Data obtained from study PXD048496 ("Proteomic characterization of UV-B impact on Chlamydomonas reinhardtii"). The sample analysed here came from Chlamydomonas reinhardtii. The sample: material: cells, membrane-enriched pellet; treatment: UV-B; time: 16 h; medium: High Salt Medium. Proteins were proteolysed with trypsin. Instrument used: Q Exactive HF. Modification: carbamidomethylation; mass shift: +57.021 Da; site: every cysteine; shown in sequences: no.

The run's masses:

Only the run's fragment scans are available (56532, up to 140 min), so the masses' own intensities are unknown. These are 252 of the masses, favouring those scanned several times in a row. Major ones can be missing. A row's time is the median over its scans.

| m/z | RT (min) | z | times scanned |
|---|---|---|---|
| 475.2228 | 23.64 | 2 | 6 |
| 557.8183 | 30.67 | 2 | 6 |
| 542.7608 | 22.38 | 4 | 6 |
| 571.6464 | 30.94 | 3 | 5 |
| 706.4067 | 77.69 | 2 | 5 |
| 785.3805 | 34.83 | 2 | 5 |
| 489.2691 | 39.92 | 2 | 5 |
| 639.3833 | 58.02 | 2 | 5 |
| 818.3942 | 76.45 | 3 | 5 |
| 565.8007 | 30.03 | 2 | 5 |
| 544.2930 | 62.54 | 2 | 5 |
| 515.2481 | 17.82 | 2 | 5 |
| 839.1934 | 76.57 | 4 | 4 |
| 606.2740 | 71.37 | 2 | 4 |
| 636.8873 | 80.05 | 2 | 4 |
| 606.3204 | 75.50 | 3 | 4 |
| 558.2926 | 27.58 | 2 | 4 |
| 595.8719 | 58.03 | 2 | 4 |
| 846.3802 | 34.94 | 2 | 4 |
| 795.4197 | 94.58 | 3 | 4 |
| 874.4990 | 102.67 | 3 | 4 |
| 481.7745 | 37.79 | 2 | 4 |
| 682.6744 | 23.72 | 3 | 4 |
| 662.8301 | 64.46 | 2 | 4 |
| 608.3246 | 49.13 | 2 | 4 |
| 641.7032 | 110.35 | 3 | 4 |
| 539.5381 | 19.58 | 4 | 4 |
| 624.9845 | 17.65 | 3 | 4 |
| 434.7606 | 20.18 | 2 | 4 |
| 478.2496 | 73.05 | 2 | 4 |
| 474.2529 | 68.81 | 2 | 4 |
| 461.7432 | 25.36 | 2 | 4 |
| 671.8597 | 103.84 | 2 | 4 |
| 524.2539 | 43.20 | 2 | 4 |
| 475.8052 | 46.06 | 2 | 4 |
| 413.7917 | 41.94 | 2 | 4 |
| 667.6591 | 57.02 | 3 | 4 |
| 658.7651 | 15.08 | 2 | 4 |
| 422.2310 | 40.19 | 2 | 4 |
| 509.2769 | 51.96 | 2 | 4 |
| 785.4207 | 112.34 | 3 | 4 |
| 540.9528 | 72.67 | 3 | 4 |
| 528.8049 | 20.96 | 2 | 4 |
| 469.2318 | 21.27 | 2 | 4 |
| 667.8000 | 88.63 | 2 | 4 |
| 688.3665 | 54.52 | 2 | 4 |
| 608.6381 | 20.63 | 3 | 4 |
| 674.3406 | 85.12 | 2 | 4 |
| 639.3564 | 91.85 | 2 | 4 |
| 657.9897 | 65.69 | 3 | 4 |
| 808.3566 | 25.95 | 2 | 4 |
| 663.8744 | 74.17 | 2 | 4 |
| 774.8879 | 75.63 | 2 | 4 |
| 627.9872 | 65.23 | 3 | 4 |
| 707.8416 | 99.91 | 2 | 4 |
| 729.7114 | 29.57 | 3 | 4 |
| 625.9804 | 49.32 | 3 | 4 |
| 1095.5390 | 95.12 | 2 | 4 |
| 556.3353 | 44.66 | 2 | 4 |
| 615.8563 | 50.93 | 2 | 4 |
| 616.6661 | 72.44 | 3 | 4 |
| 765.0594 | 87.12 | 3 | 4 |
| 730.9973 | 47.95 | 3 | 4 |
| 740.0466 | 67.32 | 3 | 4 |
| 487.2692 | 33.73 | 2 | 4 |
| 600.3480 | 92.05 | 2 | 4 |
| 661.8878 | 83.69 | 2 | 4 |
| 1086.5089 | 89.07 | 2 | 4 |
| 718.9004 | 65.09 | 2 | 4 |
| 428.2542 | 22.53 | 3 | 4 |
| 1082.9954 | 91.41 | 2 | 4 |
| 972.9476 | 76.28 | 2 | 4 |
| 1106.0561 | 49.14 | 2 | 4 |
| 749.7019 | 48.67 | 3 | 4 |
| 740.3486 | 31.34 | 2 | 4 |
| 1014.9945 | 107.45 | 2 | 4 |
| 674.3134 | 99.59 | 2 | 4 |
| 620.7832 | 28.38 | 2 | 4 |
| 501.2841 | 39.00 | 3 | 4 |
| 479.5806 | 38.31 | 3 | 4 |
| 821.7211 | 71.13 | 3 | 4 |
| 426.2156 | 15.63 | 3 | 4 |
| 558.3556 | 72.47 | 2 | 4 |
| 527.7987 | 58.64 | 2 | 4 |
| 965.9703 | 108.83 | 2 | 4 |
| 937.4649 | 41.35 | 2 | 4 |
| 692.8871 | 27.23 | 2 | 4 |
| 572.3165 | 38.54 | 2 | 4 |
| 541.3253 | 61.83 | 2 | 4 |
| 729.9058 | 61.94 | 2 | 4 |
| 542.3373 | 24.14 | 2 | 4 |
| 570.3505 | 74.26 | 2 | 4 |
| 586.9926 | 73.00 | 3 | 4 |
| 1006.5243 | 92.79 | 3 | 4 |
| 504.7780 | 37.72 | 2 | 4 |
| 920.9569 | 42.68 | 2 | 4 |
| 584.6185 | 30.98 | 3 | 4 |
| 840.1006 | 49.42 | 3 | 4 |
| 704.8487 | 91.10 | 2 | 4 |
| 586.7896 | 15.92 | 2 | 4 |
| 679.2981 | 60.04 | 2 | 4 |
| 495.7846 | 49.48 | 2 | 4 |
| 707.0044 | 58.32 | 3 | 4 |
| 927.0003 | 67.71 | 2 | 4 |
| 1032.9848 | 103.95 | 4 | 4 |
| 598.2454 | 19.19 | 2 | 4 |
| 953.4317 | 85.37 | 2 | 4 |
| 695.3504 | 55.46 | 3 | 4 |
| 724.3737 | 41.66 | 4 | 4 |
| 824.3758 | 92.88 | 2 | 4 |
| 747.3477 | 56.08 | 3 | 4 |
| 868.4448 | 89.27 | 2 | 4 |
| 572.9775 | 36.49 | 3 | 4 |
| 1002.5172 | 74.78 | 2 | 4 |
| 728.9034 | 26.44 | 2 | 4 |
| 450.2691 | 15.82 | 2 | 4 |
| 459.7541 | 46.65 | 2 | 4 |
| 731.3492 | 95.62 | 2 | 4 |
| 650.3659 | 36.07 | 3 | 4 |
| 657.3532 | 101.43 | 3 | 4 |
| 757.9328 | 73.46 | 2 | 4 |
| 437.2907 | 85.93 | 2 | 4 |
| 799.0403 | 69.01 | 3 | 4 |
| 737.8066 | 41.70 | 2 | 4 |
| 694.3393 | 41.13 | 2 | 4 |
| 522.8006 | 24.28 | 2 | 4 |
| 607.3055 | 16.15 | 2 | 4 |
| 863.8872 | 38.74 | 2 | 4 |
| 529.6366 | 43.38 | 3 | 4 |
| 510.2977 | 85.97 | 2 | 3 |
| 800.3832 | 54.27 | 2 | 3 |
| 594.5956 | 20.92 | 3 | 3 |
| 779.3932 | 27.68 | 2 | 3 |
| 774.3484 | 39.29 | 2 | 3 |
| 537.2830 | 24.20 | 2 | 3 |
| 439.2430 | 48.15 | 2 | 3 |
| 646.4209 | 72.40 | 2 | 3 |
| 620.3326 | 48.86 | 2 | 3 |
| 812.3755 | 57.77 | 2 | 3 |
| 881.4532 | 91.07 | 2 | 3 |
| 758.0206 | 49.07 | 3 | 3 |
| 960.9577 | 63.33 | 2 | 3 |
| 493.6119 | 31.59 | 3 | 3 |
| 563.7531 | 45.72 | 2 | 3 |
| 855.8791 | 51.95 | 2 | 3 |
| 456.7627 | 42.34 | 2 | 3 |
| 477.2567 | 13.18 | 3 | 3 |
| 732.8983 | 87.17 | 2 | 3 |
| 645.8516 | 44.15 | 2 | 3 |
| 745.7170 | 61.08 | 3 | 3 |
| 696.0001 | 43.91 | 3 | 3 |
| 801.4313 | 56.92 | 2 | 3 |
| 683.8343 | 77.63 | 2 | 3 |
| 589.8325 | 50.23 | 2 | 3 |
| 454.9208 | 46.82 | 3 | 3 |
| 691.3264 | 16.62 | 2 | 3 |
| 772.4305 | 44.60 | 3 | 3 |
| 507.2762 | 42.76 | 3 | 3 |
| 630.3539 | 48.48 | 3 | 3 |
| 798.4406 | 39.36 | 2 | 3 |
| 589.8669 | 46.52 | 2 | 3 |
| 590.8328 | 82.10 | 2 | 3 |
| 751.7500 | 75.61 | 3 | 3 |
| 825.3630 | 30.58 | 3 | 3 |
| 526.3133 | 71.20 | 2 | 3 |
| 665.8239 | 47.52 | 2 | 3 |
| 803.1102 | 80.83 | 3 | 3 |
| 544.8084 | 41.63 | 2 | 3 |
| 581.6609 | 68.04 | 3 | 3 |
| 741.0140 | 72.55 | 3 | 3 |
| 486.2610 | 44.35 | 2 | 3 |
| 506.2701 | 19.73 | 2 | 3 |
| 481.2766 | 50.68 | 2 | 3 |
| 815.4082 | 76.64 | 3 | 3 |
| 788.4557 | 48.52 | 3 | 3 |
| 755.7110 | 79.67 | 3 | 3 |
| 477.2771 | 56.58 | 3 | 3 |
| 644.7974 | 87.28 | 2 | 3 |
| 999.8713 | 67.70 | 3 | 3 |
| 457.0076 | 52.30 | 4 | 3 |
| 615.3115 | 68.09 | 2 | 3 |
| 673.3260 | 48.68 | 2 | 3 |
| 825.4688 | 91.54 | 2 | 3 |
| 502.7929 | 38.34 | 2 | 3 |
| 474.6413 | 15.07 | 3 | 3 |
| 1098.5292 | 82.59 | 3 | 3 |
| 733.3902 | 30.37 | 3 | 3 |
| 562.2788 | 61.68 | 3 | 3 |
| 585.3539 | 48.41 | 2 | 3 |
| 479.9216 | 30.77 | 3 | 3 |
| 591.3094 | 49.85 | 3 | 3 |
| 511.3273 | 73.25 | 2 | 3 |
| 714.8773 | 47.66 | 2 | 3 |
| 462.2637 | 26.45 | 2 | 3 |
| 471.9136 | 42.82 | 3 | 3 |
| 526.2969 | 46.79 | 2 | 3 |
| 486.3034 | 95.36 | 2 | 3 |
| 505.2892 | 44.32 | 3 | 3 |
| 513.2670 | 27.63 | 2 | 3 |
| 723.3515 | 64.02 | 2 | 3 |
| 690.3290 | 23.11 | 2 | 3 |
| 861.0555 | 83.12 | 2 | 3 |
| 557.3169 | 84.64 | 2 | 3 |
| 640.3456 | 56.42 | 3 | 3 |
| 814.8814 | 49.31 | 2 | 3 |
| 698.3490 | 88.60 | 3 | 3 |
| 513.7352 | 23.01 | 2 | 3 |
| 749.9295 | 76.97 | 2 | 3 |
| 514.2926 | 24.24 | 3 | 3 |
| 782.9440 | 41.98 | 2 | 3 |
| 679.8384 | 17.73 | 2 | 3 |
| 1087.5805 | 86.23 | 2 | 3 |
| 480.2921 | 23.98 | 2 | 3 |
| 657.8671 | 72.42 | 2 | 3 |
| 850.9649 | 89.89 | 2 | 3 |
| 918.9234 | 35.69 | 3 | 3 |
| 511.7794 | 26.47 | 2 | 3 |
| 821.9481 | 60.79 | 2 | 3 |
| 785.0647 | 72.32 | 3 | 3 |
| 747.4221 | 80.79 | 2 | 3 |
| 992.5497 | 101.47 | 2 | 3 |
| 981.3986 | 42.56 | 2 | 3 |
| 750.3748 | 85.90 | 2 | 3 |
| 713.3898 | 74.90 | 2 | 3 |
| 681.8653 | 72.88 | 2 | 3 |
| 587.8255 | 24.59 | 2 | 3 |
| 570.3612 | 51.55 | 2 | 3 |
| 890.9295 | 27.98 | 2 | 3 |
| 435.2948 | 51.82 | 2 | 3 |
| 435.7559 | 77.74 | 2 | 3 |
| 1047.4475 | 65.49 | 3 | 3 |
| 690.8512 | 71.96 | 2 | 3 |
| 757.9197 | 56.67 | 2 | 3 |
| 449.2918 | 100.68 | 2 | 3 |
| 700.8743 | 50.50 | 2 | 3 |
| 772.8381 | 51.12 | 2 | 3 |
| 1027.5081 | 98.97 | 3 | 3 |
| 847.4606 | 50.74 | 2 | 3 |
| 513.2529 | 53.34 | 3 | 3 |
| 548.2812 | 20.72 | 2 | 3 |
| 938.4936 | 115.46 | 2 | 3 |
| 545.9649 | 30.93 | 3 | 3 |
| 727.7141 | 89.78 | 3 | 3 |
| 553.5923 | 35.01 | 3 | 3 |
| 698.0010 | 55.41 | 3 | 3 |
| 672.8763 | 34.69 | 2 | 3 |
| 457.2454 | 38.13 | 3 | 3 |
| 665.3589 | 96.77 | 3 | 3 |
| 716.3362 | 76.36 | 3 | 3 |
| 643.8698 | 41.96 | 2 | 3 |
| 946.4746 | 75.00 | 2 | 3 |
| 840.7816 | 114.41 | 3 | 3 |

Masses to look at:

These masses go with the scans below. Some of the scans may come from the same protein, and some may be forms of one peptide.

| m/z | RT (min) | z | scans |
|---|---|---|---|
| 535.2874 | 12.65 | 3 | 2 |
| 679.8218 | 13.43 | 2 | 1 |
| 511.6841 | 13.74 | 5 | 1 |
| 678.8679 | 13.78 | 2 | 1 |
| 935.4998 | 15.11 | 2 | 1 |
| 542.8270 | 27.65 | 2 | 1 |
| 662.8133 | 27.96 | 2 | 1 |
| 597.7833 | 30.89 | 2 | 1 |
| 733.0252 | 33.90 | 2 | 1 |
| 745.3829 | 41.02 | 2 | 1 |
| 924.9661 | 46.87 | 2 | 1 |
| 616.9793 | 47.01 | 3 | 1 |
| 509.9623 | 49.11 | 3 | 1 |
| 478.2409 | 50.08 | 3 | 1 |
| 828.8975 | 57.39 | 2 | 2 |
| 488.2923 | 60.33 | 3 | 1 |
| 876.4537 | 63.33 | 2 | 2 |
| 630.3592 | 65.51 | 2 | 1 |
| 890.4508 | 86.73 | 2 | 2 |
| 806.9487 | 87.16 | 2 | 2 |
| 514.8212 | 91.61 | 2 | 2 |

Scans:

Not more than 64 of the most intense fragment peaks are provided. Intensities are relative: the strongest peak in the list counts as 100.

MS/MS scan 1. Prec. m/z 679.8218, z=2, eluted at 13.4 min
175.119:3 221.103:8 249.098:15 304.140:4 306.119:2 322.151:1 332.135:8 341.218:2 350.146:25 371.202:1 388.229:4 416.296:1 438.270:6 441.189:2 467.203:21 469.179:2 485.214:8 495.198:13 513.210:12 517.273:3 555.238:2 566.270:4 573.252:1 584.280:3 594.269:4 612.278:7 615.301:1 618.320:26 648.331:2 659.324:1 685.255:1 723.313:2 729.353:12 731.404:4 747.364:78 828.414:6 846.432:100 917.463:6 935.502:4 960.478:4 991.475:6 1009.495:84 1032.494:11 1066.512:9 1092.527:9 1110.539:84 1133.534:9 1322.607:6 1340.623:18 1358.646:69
Candidate peptides:
#1 (-17.03)-QHTYVETENVR 99%
Fragment assignments: 175.119 = y1, 388.229 = y3, 517.273 = y4, 618.320 = y5, 747.364 = y6, 846.432 = y7, 1009.495 = y8, 1110.539 = y9, 249.098 = b2, 350.146 = b3, 513.210 = b4, 612.278 = b5, 371.202 = y3-NH3, 729.353 = y6-H2O, 828.414 = y7-H2O, 991.475 = y8-H2O, 1092.527 = y9-H2O, 615.301 = y10-H2O(2+), 332.135 = b3-H2O, 495.198 = b4-H2O, 594.269 = b5-H2O, 723.313 = b6-H2O, 221.103 = a2, 322.151 = a3, 485.214 = a4, 584.280 = a5

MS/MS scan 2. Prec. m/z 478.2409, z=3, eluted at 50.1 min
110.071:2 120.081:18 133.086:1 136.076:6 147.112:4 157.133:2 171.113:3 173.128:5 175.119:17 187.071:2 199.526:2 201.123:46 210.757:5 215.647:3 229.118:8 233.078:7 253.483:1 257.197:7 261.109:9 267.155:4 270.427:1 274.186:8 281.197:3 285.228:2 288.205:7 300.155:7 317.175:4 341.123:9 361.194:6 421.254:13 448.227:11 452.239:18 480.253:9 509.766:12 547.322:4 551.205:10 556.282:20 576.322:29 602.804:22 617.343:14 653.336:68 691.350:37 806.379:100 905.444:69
Candidate peptides:
#1 DLADIVDDKSWR 99%
Fragment assignments: 175.119 = y1, 361.194 = y2, 448.227 = y3, 576.322 = y4, 691.350 = y5, 806.379 = y6, 905.444 = y7, 509.766 = y8(2+), 602.804 = y10(2+), 229.118 = b2, 300.155 = b3, 201.123 = a2, 187.071 = int AD

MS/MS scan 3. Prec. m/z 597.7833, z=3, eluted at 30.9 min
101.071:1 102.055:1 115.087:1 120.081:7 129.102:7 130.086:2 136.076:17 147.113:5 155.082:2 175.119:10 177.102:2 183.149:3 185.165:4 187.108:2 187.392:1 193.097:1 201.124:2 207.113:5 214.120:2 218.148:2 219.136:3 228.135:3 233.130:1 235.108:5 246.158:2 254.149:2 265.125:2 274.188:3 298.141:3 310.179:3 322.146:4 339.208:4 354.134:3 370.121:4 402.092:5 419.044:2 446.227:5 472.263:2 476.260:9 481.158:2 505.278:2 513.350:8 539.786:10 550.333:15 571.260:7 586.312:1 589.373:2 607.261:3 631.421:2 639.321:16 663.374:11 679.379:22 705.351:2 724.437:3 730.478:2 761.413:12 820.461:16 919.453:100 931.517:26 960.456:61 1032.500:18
Candidate peptides: unassigned

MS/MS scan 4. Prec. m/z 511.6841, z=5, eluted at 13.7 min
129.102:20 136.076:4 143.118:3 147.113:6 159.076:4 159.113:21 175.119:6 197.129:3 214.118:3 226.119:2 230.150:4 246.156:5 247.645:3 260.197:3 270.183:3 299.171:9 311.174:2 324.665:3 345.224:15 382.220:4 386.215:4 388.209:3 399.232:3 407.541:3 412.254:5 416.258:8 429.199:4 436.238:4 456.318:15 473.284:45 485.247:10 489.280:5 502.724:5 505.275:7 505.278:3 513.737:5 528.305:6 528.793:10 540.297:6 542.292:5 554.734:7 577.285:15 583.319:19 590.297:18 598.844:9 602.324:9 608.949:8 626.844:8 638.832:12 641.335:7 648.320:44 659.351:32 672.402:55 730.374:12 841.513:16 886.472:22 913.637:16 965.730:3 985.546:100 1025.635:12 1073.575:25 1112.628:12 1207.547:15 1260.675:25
Candidate peptides:
#1 IGQIMKPNTPHKPLPATAGEGAVAR 90%
Fragment assignments: 175.119 = y1, 246.156 = y2, 345.224 = y3, 416.258 = y4, 473.284 = y5, 602.324 = y6, 659.351 = y7, 730.374 = y8, 299.171 = b3, 412.254 = b4, 399.232 = y4-NH3, 641.335 = y7-H2O, 143.118 = a2

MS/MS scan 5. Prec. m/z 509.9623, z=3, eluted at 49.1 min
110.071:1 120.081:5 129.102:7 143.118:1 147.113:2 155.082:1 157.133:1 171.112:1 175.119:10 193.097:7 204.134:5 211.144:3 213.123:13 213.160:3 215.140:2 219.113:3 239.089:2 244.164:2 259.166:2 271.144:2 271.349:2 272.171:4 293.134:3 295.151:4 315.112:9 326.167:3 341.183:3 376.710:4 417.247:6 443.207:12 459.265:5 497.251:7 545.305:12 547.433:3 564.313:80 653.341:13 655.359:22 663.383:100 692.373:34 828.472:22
Candidate peptides:
#1 VLKPGCPLVFIER 99%
Fragment assignments: 175.119 = y1, 417.247 = y3, 564.313 = y4, 663.383 = y5, 213.160 = b2, 655.359 = b6, 376.710 = b7(2+), 211.144 = b4-NH3(2+), 155.082 = int PG, 315.112 = int PGC, 443.207 = int KPGC, 120.081 = Imm-F

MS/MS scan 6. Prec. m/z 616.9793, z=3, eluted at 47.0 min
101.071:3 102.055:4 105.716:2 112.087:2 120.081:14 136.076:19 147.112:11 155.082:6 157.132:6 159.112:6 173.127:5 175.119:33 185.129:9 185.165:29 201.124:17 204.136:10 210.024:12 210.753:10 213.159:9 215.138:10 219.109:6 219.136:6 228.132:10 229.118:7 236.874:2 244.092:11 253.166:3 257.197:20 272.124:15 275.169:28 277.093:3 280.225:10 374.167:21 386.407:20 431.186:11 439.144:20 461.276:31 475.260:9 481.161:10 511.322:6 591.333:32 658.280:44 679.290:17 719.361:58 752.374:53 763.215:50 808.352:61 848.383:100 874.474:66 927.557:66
Candidate peptides:
#1 LVPEFSQSLEEESVAGK 90%
Fragment assignments: 147.112 = y1, 204.136 = y2, 275.169 = y3, 461.276 = y5, 719.361 = y7, 848.383 = y8, 213.159 = b2, 185.165 = a2, 228.132 = int VAG, 374.167 = int PEF, 101.071 = Imm-Q, 102.055 = Imm-E, 120.081 = Imm-F

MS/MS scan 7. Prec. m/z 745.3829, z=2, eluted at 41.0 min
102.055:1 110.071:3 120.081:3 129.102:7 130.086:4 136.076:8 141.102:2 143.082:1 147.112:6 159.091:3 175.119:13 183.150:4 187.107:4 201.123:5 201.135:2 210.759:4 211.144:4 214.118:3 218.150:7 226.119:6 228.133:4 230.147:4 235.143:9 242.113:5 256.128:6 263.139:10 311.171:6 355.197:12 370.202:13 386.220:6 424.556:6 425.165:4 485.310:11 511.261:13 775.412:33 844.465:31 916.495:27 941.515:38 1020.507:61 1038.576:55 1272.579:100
Candidate peptides: no reliable match

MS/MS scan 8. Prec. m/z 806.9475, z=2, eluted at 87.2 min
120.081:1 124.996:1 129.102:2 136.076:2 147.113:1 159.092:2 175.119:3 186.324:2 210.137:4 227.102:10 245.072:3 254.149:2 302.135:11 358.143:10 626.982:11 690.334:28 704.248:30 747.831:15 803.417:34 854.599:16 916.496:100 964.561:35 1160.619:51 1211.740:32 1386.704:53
Candidate peptides:
#1 LLPEMILICQNLR 99%
Fragment assignments: 175.119 = y1, 690.334 = y5, 803.417 = y6, 916.496 = y7, 1160.619 = y9, 1386.704 = y11, 227.102 = int PE, 358.143 = int PEM

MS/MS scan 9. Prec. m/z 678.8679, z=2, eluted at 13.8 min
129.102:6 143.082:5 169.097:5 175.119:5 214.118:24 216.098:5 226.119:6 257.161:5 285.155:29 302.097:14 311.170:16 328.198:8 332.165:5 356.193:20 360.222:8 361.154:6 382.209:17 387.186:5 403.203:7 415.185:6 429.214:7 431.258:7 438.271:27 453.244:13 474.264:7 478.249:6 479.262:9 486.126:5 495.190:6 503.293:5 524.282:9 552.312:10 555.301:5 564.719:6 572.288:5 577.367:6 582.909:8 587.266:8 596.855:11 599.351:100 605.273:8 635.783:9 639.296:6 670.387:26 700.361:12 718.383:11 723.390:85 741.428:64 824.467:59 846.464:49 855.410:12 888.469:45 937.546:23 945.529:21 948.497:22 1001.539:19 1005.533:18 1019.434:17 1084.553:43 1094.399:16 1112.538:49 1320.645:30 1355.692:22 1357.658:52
Candidate peptides:
#1 AAAAAIM(+15.99)AAPAAAAAK 99%
Fragment assignments: 360.222 = y4, 431.258 = y5, 599.351 = y7, 670.387 = y8, 741.428 = y9, 888.469 = y10, 1001.539 = y11, 143.082 = b2, 214.118 = b3, 285.155 = b4, 356.193 = b5, 129.102 = y1-H2O, 824.467 = y10-CH4SO, 937.546 = y11-CH4SO, 552.312 = b7-CH4SO, 257.161 = a4, 328.198 = a5, 311.170 = int AAPA, 332.165 = int AIM(+15.99), 382.209 = int PAAAA, 403.203 = int AAIM(+15.99), 453.244 = int PAAAAA

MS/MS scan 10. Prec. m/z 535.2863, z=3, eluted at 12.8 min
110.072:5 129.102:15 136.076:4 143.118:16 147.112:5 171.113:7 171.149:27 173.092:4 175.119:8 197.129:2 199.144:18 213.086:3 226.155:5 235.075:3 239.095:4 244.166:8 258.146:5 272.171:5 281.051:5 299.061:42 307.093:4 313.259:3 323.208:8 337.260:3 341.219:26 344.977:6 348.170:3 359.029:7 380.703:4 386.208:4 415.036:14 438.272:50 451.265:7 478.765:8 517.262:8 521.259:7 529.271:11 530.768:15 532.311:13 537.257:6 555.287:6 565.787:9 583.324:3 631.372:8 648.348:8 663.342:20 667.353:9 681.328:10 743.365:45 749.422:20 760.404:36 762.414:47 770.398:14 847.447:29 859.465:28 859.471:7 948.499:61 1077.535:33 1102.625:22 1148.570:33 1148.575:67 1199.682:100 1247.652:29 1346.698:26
Candidate peptides:
#1 GISM(+15.99)PPKQPDVPPPK 99%
Fragment assignments: 147.112 = y1, 244.166 = y2, 341.219 = y3, 438.272 = y4, 749.422 = y7, 1102.625 = y10, 1199.682 = y11, 171.113 = b2, 258.146 = b3, 129.102 = y1-H2O, 226.155 = y2-H2O, 323.208 = y3-H2O, 859.465 = y8-H2O, 1148.575 = b11-H2O, 143.118 = a2, 451.265 = int PPKQ

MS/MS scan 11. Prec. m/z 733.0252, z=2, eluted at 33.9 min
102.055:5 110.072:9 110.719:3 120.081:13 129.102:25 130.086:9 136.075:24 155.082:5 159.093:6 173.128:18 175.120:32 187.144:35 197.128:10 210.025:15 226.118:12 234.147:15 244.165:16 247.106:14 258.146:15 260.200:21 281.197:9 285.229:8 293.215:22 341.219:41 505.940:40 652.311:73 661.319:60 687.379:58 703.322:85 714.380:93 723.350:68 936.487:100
Candidate peptides: no confident match

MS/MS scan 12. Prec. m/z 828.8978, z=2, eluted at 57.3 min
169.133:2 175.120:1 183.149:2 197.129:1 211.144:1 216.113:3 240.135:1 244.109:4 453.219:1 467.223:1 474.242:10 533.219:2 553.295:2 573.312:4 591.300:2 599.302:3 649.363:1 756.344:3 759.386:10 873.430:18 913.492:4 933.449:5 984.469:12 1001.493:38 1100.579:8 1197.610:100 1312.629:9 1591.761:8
Candidate peptides:
#1 GWTDPVQNWVGQNR 99%
Fragment assignments: 175.120 = y1, 474.242 = y4, 573.312 = y5, 759.386 = y6, 873.430 = y7, 1001.493 = y8, 1100.579 = y9, 1197.610 = y10, 599.302 = y10(2+), 1312.629 = y11, 244.109 = b2, 984.469 = y8-NH3, 216.113 = a2, 169.133 = int PV-CO, 197.129 = int PV

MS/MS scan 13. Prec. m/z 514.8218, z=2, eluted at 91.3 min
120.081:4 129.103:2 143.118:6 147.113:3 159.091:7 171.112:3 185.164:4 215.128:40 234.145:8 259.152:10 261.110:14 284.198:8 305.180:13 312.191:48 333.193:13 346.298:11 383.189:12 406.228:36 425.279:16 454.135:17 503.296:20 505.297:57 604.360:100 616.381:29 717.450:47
Candidate peptides:
#1 (+42.01)-VVALASIVSK 40%
#2 (+42.01)-VVLAASIVSK 35%
These differ by one swap of neighbours.
Fragment assignments (first sequence): 147.113 = y1, 234.145 = y2, 604.360 = y6, 717.450 = y7, 312.191 = b3, 425.279 = b4, 129.103 = y1-H2O, 284.198 = a3, 143.118 = int VA-CO, 171.112 = int VA

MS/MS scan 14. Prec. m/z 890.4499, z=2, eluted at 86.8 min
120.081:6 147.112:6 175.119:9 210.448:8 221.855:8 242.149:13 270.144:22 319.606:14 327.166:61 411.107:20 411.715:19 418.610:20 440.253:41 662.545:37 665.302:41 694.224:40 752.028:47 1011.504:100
Candidate peptides:
#1 (+27.99)-AAVGLSELGFNTACITK 40%
Fragment assignments: 147.112 = y1, 1011.504 = y9, 270.144 = b3, 327.166 = b4, 440.253 = b5, 242.149 = a3, 120.081 = Imm-F

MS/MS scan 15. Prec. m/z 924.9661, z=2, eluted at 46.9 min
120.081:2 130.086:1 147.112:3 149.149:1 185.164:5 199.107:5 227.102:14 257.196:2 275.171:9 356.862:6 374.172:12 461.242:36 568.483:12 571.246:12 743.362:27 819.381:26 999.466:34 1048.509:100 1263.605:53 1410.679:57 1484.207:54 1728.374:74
Candidate peptides:
#1 LVPEFSQSLEEESVAGK 90%
Fragment assignments: 147.112 = y1, 275.171 = y3, 1048.509 = y10, 1263.605 = y12, 1410.679 = y13, 130.086 = y1-NH3, 185.164 = a2, 199.107 = int PE-CO, 227.102 = int PE, 374.172 = int PEF, 120.081 = Imm-F

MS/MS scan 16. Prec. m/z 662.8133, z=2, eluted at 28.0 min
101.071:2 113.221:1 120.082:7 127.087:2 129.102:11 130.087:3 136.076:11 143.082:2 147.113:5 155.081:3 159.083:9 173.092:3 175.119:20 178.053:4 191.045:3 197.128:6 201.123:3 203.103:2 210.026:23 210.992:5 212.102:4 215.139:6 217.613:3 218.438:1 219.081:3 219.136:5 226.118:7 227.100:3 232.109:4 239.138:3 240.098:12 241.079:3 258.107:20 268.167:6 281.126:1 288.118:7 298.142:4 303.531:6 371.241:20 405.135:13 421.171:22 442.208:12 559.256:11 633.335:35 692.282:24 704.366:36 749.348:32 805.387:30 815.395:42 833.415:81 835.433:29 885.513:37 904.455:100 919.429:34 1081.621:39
Candidate peptides:
#1 (+27.99)-ATGYAEAAAAASSR 25%
Fragment assignments: 175.119 = y1, 633.335 = y7, 704.366 = y8, 833.415 = y9, 904.455 = y10, 258.107 = b3, 421.171 = b4, 692.282 = b7, 815.395 = y9-H2O, 240.098 = b3-H2O, 173.092 = a2, 143.082 = int AA, 136.076 = Imm-Y

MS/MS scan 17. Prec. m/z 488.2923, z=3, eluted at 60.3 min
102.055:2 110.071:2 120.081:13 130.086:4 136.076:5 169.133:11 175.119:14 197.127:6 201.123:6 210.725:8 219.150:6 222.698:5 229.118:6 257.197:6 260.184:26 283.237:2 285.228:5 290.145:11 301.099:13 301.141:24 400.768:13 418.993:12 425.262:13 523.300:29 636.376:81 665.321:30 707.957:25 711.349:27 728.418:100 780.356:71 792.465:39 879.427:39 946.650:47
Candidate peptides:
#1 (+27.99)-AARPVLVGFVLHR 35%
Fragment assignments: 175.119 = y1, 425.262 = y3, 728.418 = y6, 523.300 = b5, 636.376 = b6, 792.465 = b8, 169.133 = int PV-CO, 197.127 = int PV, 110.071 = Imm-H, 120.081 = Imm-F

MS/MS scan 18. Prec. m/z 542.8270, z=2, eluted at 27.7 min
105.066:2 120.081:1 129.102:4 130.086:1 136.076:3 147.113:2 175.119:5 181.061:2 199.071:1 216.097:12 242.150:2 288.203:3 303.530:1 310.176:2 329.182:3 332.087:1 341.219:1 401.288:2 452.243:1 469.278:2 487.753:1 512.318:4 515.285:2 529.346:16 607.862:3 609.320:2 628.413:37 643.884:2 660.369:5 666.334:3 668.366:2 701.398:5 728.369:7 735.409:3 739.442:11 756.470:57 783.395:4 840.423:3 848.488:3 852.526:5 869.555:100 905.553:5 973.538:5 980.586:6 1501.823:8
Candidate peptides:
#1 SQLQVQIIR 99%
Fragment assignments: 175.119 = y1, 288.203 = y2, 401.288 = y3, 529.346 = y4, 628.413 = y5, 756.470 = y6, 869.555 = y7, 216.097 = b2, 329.182 = b3, 512.318 = y4-NH3, 739.442 = y6-NH3, 852.526 = y7-NH3, 980.586 = y8-NH3, 199.071 = b2-NH3, 242.150 = int QL, 341.219 = int LQV, 469.278 = int QLQV

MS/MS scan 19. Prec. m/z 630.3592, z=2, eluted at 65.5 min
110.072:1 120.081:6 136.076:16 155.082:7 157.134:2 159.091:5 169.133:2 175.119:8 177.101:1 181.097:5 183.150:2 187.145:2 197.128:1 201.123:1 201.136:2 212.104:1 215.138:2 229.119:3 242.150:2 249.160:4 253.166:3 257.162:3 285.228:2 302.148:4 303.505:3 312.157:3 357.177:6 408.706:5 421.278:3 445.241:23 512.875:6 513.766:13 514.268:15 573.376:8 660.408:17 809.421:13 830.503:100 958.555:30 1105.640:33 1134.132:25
Candidate peptides:
#1 GPFQGLSATLLR 99%
Fragment assignments: 175.119 = y1, 573.376 = y5, 660.408 = y6, 830.503 = y8, 958.555 = y9, 1105.640 = y10, 155.082 = b2, 302.148 = b3, 187.145 = int TL-CO, 197.128 = int TL-H2O, 201.123 = int LS, 215.138 = int TL, 120.081 = Imm-F

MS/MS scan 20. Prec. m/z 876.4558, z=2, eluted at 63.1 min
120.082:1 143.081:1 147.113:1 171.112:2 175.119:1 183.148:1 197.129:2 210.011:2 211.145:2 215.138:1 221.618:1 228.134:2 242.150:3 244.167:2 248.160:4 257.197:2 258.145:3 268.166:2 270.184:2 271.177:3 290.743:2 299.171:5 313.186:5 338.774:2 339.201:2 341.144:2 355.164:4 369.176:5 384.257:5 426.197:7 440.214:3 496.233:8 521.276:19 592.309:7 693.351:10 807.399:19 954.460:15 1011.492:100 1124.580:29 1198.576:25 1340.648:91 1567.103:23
Candidate peptides:
#1 AAVGLSELGFNTACITK 99%
Fragment assignments: 147.113 = y1, 248.160 = y2, 521.276 = y4, 592.309 = y5, 807.399 = y7, 1011.492 = y9, 1124.580 = y10, 1340.648 = y12, 143.081 = b2, 242.150 = b3, 299.171 = b4, 271.177 = a4, 171.112 = int AV, 197.129 = int IT-H2O, 215.138 = int IT, 228.134 = int AVG, 258.145 = int GLS, 120.082 = Imm-F

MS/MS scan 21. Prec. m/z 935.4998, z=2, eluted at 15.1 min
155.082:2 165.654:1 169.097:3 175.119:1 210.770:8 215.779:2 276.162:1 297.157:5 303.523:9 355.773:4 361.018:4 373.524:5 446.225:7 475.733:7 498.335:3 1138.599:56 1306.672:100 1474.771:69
Candidate peptides:
#1 GAAPVPAPAPAPAAGANTAAAR 60%
Fragment assignments: 175.119 = y1, 1138.599 = y13, 1306.672 = y15, 1474.771 = y17, 297.157 = b4, 169.097 = int AP

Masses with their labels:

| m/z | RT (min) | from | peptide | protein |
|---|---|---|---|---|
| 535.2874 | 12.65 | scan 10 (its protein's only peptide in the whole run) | GISM(+15.99)PPKQPDVPPPK | Lhl2 (rests on one peptide) |
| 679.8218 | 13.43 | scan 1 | (-17.03)-QHTYVETENVR | Coatomer subunit delta (A8I901) |
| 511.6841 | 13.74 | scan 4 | IGQIMKPNTPHKPLPATAGEGAVAR | Succinate dehydrogenase [ubiquinone] flavoprotein subunit, mitochondrial (A8HP06) |
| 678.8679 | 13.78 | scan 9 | AAAAAIM(+15.99)AAPAAAAAK | hexokinase (A8JGU7) |
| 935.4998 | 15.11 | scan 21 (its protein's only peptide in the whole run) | GAAPVPAPAPAPAAGANTAAAR (uncertain) | Sfi1 spindle body domain-containing protein (A0A2K3DTQ9), if the peptide is right (rests on one peptide) |
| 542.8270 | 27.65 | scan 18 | SQLQVQIIR | Mitochondrial carrier protein (A0A2K3DQJ3) |
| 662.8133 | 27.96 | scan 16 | (+27.99)-ATGYAEAAAAASSR (only a guess) | Coatomer subunit beta (A0A2K3DTG4), if the peptide is right |
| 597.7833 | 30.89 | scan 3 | unassigned | - |
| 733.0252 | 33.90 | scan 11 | unassigned | - |
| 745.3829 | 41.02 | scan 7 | unassigned | - |
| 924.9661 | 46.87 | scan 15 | LVPEFSQSLEEESVAGK | Coatomer subunit delta (A8I901) |
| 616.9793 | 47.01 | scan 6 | LVPEFSQSLEEESVAGK | Coatomer subunit delta (A8I901) |
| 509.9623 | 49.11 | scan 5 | VLKPGCPLVFIER | Methyltransferase type 11 domain-containing protein (A0A2K3DHN7) |
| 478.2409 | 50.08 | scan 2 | DLADIVDDKSWR | hexokinase (A8JGU7) |
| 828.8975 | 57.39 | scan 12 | GWTDPVQNWVGQNR | Uncharacterized protein (A0A2K3D4W3) |
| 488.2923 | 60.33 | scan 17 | (+27.99)-AARPVLVGFVLHR (only a guess) | Uncharacterized protein (A0A2K3D4W3), if the peptide is right |
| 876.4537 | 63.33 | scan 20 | AAVGLSELGFNTACITK | Succinate dehydrogenase [ubiquinone] flavoprotein subunit, mitochondrial (A8HP06) |
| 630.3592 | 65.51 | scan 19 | GPFQGLSATLLR | Mitochondrial carrier protein (A0A2K3DQJ3) |
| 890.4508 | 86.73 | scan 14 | (+27.99)-AAVGLSELGFNTACITK (only a guess) | Succinate dehydrogenase [ubiquinone] flavoprotein subunit, mitochondrial (A8HP06), if the peptide is right |
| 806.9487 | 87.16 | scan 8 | LLPEMILICQNLR | Coatomer subunit beta (A0A2K3DTG4) |
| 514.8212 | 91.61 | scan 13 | (+42.01)-VVALASIVSK (only a guess) | - |

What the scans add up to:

- Scans 1, 6 and 15: 2 peptides of Coatomer subunit delta (CHLRE_02g089100v5, A8I901). These scans cover residues 45-55 and 89-105 of its 511 residues.
- Scans 2 and 9: 2 peptides of hexokinase (CHLRE_02g117500v5, A8JGU7). These scans cover residues 385-396 and 599-614 of its 658 residues.
- Scans 4 and 20: 2 peptides of Succinate dehydrogenase [ubiquinone] flavoprotein subunit, mitochondrial (CHLRE_14g619133v5, A8HP06). These scans cover residues 63-79 and 460-484 of its 635 residues. Scan 14 may belong here too.
- Scans 18 and 19: 2 peptides of Mitochondrial carrier protein (CHLRE_06g295400v5, A0A2K3DQJ3). These scans cover residues 146-154 and 183-194 of its 318 residues.